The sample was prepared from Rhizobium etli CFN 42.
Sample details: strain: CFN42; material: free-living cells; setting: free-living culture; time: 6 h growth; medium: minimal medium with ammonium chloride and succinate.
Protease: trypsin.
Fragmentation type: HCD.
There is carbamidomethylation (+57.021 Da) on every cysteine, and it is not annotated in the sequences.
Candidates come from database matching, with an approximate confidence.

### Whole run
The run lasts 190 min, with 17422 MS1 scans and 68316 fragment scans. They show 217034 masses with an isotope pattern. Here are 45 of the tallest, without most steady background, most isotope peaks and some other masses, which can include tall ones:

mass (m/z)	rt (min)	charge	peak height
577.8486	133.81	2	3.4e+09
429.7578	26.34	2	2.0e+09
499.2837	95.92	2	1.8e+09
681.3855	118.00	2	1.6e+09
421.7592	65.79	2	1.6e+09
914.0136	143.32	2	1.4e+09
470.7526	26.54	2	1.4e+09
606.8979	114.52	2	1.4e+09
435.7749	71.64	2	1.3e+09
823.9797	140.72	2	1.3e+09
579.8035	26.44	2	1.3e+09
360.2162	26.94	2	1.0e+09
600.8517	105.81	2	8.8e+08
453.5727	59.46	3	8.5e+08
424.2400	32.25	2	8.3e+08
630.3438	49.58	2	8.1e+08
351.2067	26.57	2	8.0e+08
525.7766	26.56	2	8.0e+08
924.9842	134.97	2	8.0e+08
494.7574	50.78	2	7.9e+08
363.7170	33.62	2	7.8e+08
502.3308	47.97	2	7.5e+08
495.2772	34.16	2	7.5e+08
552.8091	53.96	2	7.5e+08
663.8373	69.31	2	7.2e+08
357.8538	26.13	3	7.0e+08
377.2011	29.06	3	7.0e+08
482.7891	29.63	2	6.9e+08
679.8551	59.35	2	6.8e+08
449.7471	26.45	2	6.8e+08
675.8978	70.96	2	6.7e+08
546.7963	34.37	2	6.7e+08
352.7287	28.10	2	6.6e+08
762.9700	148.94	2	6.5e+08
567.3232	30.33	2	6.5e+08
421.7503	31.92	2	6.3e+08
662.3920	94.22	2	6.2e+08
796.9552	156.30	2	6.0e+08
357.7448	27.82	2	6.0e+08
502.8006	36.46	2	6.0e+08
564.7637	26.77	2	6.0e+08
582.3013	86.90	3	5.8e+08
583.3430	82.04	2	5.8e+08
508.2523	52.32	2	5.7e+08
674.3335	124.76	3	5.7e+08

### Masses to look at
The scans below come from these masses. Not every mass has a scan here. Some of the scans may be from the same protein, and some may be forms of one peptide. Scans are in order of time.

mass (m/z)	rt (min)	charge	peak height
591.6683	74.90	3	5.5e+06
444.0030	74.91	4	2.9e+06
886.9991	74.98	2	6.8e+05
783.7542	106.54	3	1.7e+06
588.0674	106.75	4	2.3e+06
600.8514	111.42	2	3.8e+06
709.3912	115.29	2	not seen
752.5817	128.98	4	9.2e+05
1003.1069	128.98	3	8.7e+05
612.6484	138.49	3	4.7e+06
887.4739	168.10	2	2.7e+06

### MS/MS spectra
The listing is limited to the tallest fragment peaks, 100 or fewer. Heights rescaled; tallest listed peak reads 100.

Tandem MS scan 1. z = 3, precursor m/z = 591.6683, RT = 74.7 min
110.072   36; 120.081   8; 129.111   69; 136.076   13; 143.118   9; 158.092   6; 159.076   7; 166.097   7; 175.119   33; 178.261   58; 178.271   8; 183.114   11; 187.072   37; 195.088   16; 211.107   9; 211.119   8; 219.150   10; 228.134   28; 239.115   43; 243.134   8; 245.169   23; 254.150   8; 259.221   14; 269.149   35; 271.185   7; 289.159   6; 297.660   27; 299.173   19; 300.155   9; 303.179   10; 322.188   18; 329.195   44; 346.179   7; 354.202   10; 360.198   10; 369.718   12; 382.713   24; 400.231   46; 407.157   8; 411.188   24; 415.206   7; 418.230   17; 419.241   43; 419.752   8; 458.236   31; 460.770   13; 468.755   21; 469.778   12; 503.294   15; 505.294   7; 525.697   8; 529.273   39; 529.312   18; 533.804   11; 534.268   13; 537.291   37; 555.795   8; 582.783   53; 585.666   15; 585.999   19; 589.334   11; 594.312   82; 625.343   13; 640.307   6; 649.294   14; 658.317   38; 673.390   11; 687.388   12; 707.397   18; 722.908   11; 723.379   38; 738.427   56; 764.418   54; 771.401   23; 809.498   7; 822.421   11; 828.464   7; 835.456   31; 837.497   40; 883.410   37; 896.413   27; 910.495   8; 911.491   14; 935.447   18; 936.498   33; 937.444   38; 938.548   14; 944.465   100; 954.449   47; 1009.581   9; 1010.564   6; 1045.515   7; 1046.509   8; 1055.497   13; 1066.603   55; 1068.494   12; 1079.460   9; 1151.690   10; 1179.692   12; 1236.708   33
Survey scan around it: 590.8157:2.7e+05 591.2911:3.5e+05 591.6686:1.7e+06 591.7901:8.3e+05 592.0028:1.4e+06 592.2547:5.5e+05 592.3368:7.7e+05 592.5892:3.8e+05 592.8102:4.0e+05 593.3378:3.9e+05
Annotation: 175.119 is y1 | 329.195 is y3 | 400.231 is y4 | 537.291 is y5 | 269.149 is y5 2+ | 594.312 is y6 | 297.660 is y6 2+ | 707.397 is y7 | 354.202 is y7 2+ | 764.418 is y8 | 382.713 is y8 2+ | 835.456 is y9 | 418.230 is y9 2+ | 936.498 is y10 | 468.755 is y10 2+ | 415.206 is b4 | 625.343 is b6 | 738.427 is b7 | 369.718 is b7 2+ | 837.497 is b8 | 938.548 is b9 | 469.778 is b9 2+ | 1009.581 is b10 | 505.294 is b10 2+ | 1066.603 is b11 | 533.804 is b11 2+ | 1179.692 is b12 | 1236.708 is b13 | 687.388 is b14 2+ | 722.908 is b15 2+ | 158.092 is y1-NH3 | 460.770 is b9-H2O 2+ | 809.498 is a8 | 1151.690 is a12 | 585.666 is prec-H2O 3+ | 585.999 is prec-NH3 3+ | 195.088 is internal GH | 110.072 is imm(H)
Rank 1: GSNRPLLVTAGLGHAPGR [secure]
Looks chimeric with: LNACGYSLGAR, charge 2, m/z 591.29; its peaks: 228.134 is b2 | 299.173 is b3 | 303.179 is y3 | 503.294 is y5 | 723.379 is y7 | 883.410 is y8 | 954.449 is y9 | 1068.494 is y10

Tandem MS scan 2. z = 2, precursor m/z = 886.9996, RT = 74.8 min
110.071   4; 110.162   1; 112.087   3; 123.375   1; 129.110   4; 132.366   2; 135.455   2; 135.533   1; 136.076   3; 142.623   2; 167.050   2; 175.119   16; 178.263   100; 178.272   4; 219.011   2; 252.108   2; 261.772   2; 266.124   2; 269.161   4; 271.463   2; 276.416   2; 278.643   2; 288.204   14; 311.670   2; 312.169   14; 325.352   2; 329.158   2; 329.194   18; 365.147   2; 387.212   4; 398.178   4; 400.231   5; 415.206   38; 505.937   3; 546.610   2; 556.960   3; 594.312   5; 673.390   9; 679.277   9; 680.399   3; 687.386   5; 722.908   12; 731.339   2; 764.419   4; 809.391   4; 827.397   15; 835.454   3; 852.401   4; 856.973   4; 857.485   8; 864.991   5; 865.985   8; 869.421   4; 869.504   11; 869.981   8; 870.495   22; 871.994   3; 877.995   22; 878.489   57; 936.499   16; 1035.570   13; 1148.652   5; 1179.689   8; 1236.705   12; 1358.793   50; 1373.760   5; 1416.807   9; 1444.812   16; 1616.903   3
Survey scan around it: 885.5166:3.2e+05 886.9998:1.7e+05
Same neutral mass as scan 1, in a different charge state and at about the same time. Shared peaks include scan 1's b15 2+, y1, y3, y4, y6, y8, y9 and y10.
Annotation: 175.119 is y1 | 329.194 is y3 | 400.231 is y4 | 594.312 is y6 | 764.419 is y8 | 835.454 is y9 | 936.499 is y10 | 1035.570 is y11 | 1148.652 is y12 | 1358.793 is y14 | 415.206 is b4 | 1179.689 is b12 | 1236.705 is b13 | 1373.760 is b14 | 687.386 is b14 2+ | 1444.812 is b15 | 722.908 is b15 2+ | 312.169 is y3-NH3 | 398.178 is b4-NH3 | 387.212 is a4 | 1416.807 is a15 | 877.995 is prec-H2O 2+ | 878.489 is prec-NH3 2+ | 266.124 is internal GHA | 110.071 is imm(H) | 112.087 is imm(R-NH3)
Rank 1: GSNRPLLVTAGLGHAPGR [secure]

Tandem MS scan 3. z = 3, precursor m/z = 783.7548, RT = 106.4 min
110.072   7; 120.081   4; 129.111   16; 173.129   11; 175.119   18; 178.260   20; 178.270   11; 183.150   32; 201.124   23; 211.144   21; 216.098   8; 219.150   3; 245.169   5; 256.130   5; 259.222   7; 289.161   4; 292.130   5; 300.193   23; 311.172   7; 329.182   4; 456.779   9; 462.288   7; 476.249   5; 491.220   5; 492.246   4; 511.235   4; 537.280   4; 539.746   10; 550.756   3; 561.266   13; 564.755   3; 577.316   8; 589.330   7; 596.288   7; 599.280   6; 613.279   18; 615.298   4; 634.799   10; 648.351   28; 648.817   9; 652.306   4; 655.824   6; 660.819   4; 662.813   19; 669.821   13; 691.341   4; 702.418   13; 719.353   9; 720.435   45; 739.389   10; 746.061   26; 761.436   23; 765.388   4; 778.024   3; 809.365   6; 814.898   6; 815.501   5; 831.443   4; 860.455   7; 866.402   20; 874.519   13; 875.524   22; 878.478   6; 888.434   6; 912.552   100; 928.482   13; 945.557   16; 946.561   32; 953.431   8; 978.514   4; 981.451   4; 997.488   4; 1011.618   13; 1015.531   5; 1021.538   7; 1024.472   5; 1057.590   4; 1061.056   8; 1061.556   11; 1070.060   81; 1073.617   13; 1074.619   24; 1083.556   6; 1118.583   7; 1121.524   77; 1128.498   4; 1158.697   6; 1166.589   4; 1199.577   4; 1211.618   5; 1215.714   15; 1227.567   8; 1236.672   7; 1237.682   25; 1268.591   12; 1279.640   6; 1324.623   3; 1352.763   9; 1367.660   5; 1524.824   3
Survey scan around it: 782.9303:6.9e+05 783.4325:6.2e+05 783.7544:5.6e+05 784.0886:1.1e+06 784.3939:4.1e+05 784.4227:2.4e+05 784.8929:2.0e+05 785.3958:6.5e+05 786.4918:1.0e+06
Annotation: 175.119 is y1 | 476.249 is y4 | 589.330 is y5 | 702.418 is y6 | 815.501 is y7 | 912.552 is y8 | 456.779 is y8 2+ | 1011.618 is y9 | 1158.697 is y10 | 1215.714 is y11 | 1352.763 is y12 | 1524.824 is y14 | 831.443 is y15 2+ | 928.482 is y17 2+ | 1021.538 is y19 2+ | 1070.060 is y20 2+ | 1118.583 is y21 2+ | 746.061 is y21 3+ | 211.144 is b2 | 997.488 is b10 | 596.288 is b12 2+ | 669.821 is b13 2+ | 719.353 is b14 2+ | 1061.056 is y20-H2O 2+ | 1061.556 is y20-NH3 2+ | 660.819 is b13-H2O 2+ | 183.150 is a2 | 615.298 is internal PSVHGH | 110.072 is imm(H) | 120.081 is imm(F)
Rank 1: LPPSVHGHGDHGFVPILIETAR [secure]

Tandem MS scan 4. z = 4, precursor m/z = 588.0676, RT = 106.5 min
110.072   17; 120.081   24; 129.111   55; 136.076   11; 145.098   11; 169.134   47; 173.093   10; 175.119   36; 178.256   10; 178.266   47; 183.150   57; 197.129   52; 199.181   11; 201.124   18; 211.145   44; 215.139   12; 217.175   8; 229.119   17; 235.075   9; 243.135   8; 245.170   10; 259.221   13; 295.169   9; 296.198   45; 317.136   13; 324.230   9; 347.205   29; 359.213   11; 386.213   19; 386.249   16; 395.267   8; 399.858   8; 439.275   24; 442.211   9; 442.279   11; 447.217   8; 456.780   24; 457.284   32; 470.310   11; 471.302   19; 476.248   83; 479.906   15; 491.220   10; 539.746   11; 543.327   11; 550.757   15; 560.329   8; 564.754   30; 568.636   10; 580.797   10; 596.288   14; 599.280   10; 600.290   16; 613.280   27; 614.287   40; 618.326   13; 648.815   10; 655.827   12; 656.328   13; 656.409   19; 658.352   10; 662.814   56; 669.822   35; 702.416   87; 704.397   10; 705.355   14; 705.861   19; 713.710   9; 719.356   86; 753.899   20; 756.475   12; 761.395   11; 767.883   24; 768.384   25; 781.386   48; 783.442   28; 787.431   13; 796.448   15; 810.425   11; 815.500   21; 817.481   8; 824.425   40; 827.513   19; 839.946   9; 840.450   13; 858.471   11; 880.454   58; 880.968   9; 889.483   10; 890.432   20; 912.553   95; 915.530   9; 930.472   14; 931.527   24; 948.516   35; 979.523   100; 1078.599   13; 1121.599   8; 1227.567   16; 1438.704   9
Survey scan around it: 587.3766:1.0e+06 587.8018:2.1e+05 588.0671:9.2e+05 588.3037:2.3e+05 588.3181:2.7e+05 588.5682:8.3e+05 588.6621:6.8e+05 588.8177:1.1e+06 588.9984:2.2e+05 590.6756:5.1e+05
Same neutral mass as scan 3, at another charge and at about the same time. Recurring here: scan 3's b13 2+, b14 2+, y1, y4, y6, y7, y8 and y8 2+.
Annotation: 175.119 is y1 | 347.205 is y3 | 476.248 is y4 | 295.169 is y5 2+ | 702.416 is y6 | 815.500 is y7 | 912.553 is y8 | 456.780 is y8 2+ | 713.710 is y20 3+ | 211.145 is b2 | 596.288 is b12 2+ | 669.822 is b13 2+ | 719.356 is b14 2+ | 479.906 is b14 3+ | 767.883 is b15 2+ | 824.425 is b16 2+ | 880.968 is b17 2+ | 183.150 is a2 | 324.230 is internal PIL | 457.284 is internal FVPI | 110.072 is imm(H) | 120.081 is imm(F) | 768.384 is b15 2+ iso1
Rank 1: LPPSVHGHGDHGFVPILIETAR [probable]

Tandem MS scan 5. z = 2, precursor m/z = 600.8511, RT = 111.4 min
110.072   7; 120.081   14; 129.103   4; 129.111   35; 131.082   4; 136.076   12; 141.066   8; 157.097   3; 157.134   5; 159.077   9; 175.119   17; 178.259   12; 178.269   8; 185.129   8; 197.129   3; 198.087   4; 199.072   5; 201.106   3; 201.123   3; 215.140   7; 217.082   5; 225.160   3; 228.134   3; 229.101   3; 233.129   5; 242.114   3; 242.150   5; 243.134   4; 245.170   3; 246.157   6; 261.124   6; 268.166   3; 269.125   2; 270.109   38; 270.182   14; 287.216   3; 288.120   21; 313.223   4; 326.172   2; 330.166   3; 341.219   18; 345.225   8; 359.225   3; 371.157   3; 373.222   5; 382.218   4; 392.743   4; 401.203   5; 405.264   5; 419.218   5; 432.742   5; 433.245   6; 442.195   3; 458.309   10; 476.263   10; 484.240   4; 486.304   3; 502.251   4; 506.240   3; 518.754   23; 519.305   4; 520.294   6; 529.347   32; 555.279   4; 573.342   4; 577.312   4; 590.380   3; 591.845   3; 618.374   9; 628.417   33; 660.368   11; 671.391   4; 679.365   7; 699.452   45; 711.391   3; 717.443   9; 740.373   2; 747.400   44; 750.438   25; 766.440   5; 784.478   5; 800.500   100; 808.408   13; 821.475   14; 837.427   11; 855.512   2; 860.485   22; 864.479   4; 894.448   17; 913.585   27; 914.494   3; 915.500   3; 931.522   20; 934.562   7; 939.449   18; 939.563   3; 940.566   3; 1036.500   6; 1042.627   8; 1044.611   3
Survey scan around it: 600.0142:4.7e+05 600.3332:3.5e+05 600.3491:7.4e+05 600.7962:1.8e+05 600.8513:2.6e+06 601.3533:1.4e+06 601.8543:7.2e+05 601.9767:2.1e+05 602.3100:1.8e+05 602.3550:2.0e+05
Annotation: 175.119 is y1 | 246.157 is y2 | 345.225 is y3 | 458.309 is y4 | 529.347 is y5 | 628.417 is y6 | 699.452 is y7 | 800.500 is y8 | 913.585 is y9 | 1042.627 is y10 | 159.077 is b2 | 288.120 is b3 | 401.203 is b4 | 502.251 is b5 | 141.066 is b2-H2O | 270.109 is b3-H2O | 484.240 is b5-H2O | 555.279 is b6-H2O | 131.082 is a2 | 591.845 is prec-H2O 2+ | 242.150 is internal AVA | 330.166 is internal SEI
Rank 1: ASEITAVALVAR [secure]

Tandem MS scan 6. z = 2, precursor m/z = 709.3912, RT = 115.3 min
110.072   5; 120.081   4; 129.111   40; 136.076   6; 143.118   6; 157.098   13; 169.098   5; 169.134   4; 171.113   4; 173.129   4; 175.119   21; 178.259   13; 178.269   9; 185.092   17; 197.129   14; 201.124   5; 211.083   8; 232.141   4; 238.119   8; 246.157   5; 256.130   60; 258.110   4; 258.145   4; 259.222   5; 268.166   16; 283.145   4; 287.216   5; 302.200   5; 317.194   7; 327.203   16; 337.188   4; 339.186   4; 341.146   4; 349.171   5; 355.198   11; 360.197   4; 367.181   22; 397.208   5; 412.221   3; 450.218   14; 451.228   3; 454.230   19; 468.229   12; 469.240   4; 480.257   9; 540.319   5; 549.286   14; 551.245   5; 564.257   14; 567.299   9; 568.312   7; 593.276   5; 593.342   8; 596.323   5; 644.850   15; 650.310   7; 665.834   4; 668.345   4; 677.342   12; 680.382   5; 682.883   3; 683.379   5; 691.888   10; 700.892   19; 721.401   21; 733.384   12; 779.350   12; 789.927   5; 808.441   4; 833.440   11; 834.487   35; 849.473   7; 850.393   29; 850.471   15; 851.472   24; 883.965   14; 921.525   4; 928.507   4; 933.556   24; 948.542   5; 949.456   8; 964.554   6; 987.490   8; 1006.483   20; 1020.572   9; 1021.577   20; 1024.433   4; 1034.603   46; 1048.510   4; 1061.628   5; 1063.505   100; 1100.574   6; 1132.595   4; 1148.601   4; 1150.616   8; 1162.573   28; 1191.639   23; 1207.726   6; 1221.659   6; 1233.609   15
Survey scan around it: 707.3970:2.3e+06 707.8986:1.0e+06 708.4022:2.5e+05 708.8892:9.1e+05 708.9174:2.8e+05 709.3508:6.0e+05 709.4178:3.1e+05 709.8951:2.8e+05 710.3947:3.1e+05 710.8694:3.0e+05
Annotation: none
Rank 1: no reliable match

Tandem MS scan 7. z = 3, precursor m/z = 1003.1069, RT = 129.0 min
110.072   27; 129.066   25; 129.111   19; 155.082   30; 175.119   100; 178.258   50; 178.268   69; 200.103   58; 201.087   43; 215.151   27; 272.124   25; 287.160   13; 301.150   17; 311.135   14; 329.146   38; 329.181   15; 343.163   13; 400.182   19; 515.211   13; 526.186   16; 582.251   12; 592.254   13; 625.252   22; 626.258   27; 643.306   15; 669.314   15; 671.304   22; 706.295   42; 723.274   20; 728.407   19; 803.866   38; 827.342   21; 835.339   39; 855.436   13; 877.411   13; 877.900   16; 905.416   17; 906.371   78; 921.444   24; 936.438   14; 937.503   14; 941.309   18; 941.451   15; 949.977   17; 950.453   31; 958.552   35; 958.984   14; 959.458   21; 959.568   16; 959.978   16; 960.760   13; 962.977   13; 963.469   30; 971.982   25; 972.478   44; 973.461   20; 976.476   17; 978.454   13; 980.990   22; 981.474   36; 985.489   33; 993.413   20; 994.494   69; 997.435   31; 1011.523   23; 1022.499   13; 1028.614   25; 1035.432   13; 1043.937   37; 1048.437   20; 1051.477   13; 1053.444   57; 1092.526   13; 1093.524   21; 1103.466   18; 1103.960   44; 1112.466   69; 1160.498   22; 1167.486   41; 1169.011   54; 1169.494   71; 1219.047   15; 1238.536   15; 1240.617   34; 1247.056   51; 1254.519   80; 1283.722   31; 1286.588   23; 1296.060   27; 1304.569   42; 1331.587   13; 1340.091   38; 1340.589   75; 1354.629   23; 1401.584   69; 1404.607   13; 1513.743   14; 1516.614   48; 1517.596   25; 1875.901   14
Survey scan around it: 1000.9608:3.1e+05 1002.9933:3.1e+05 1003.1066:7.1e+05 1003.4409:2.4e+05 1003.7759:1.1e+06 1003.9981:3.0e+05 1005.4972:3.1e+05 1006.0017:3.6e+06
Annotation: 175.119 is y1 | 592.254 is y5 | 706.295 is y6 | 835.339 is y7 | 906.371 is y8 | 1053.444 is y9 | 1167.486 is y10 | 1254.519 is y11 | 1401.584 is y12 | 1516.614 is y13 | 827.342 is y14 2+ | 993.413 is y17 2+ | 1043.937 is y18 2+ | 1112.466 is y19 2+ | 1169.011 is y20 2+ | 1247.056 is y22 2+ | 1304.569 is y23 2+ | 1340.091 is y24 2+ | 1404.607 is y25 2+ | 129.066 is b2 | 200.103 is b3 | 329.146 is b4 | 400.182 is b5 | 515.211 is b6 | 671.304 is b8 | 921.444 is b10 | 1022.499 is b11 | 1093.524 is b12 | 1354.629 is b14 | 803.866 is b16 2+ | 877.411 is b17 2+ | 1051.477 is b20 2+ | 1035.432 is y9-H2O | 1103.466 is y19-H2O 2+ | 1103.960 is y19-NH3 2+ | 1160.498 is y20-NH3 2+ | 1238.536 is y22-NH3 2+ | 1296.060 is y23-NH3 2+ | 1331.587 is y24-NH3 2+ | 311.135 is b4-H2O | 669.314 is b14-NH3 2+ | 301.150 is a4 | 643.306 is a8 | 994.494 is a11 | 997.435 is prec-NH3 3+ | 201.087 is internal AE | 272.124 is internal AAE | 343.163 is internal AAEA | 110.072 is imm(H) | 1340.589 is y24 2+ iso1
Rank 1: GAAEADGVIHTAFNHDFSNFAENCAADR [secure]

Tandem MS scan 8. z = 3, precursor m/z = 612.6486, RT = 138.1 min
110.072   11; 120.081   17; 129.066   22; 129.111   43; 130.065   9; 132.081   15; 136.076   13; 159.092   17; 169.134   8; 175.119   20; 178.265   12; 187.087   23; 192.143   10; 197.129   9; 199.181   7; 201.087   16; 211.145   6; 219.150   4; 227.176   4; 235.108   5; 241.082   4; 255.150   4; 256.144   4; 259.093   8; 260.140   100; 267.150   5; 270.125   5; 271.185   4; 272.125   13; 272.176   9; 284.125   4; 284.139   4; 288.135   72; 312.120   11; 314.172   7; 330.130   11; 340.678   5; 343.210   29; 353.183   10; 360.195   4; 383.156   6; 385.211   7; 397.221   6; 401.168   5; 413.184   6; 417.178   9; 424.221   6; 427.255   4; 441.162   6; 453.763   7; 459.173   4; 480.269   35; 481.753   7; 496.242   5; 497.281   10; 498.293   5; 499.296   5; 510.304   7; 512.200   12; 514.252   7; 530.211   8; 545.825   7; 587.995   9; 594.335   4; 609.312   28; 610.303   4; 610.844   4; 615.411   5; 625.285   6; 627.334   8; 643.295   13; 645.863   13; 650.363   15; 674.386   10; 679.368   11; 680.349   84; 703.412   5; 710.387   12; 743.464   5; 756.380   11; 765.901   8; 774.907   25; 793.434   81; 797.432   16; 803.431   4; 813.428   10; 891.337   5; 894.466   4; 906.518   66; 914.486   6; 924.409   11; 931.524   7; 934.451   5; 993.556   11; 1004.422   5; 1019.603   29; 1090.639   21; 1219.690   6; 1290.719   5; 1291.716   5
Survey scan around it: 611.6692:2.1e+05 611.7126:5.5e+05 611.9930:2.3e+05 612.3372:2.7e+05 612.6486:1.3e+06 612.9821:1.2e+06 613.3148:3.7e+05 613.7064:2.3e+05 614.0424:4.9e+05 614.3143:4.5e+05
Annotation: 175.119 is y1 | 343.210 is y3 | 480.269 is y4 | 609.312 is y5 | 680.349 is y6 | 340.678 is y6 2+ | 793.434 is y7 | 397.221 is y7 2+ | 906.518 is y8 | 453.763 is y8 2+ | 1019.603 is y9 | 510.304 is y9 2+ | 1090.639 is y10 | 545.825 is y10 2+ | 1219.690 is y11 | 1290.719 is y12 | 645.863 is y12 2+ | 710.387 is y13 2+ | 774.907 is y14 2+ | 288.135 is b2 | 417.178 is b3 | 765.901 is y14-H2O 2+ | 270.125 is b2-H2O | 260.140 is a2 | 199.181 is internal LL-CO | 201.087 is internal EA | 227.176 is internal LL | 241.082 is internal EE-H2O | 259.093 is internal EE | 272.125 is internal AEA | 312.120 is internal EEA-H2O | 314.172 is internal EAL | 330.130 is internal EEA | 385.211 is internal AEAL | 401.168 is internal EAEA | 427.255 is internal EALL | 459.173 is internal EEAE | 110.072 is imm(H) | 159.092 is imm(W) | 1291.716 is y12 iso1
Rank 1: TWEEAEALLIAEHPAR [secure]

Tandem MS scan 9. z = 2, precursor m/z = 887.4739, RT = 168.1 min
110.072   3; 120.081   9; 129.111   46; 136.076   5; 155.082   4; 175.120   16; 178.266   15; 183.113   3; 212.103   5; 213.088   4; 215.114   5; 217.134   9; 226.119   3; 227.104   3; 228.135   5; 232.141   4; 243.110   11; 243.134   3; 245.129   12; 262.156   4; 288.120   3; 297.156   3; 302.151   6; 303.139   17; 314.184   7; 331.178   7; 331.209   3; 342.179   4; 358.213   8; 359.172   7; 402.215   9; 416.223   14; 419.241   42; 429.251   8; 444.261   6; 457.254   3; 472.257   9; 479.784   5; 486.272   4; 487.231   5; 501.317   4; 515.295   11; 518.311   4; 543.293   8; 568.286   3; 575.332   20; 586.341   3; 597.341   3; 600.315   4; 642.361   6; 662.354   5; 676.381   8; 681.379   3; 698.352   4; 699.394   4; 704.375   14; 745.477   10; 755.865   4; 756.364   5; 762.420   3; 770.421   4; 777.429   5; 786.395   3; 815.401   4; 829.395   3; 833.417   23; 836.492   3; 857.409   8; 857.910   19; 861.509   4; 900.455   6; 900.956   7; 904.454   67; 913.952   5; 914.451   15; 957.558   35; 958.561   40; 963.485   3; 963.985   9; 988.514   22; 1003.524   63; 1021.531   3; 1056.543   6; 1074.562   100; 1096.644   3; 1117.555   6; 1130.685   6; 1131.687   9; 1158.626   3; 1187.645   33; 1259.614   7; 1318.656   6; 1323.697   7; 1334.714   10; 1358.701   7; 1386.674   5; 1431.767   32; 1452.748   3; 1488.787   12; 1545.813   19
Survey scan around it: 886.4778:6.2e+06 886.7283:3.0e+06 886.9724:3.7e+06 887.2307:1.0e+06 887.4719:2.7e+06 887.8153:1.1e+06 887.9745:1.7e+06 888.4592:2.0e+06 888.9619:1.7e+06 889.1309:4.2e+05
Annotation: 175.120 is y1 | 419.241 is y3 | 518.311 is y4 | 575.332 is y5 | 704.375 is y6 | 833.417 is y7 | 904.454 is y8 | 1003.524 is y9 | 1074.562 is y10 | 1187.645 is y11 | 1334.714 is y12 | 1431.767 is y13 | 1488.787 is y14 | 1545.813 is y15 | 228.135 is b3 | 342.179 is b5 | 770.421 is b9 | 402.215 is y3-NH3 | 815.401 is y7-H2O | 1056.543 is y10-H2O | 568.286 is b7-H2O | 681.379 is b8-H2O | 314.184 is a5 | 155.082 is internal GP | 212.103 is internal GGP | 217.134 is internal PF-CO | 245.129 is internal PF | 302.151 is internal GPF | 358.213 is internal PFL | 359.172 is internal GGPF | 429.251 is internal PFLA | 120.081 is imm(F)
Rank 1: GAVGGPFLAVAEEGVPFR as its M+1 isotope [secure]

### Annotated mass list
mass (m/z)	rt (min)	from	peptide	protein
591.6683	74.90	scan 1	GSNRPLLVTAGLGHAPGR	Nucleoside-diphosphate-sugar epimerase dehydratase protein (Q2K6Y6)
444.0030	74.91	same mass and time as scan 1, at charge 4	GSNRPLLVTAGLGHAPGR	Nucleoside-diphosphate-sugar epimerase dehydratase protein (Q2K6Y6)
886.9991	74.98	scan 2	GSNRPLLVTAGLGHAPGR	Nucleoside-diphosphate-sugar epimerase dehydratase protein (Q2K6Y6)
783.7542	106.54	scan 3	LPPSVHGHGDHGFVPILIETAR	Nucleoside-diphosphate-sugar epimerase dehydratase protein (Q2K6Y6)
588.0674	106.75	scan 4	LPPSVHGHGDHGFVPILIETAR	Nucleoside-diphosphate-sugar epimerase dehydratase protein (Q2K6Y6)
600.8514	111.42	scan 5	ASEITAVALVAR	Nucleoside-diphosphate-sugar epimerase dehydratase protein (Q2K6Y6)
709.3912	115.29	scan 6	no label	-
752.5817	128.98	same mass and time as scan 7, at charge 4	GAAEADGVIHTAFNHDFSNFAENCAADR	Nucleoside-diphosphate-sugar epimerase dehydratase protein (Q2K6Y6)
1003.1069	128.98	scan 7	GAAEADGVIHTAFNHDFSNFAENCAADR	Nucleoside-diphosphate-sugar epimerase dehydratase protein (Q2K6Y6)
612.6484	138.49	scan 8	TWEEAEALLIAEHPAR	Probable hydrolase protein (Q2KBH9)
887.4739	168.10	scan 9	GAVGGPFLAVAEEGVPFR as its M+1 isotope	Nucleoside-diphosphate-sugar epimerase dehydratase protein (Q2K6Y6)

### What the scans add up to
- Scans 1, 2, 3, 4, 5, 7 and 9: 5 peptides of Nucleoside-diphosphate-sugar epimerase dehydratase protein (RHE_CH02628, Q2K6Y6). These scans cover residues 61-88, 100-117, 135-146, 155-176 and 210-227 of its 296 residues.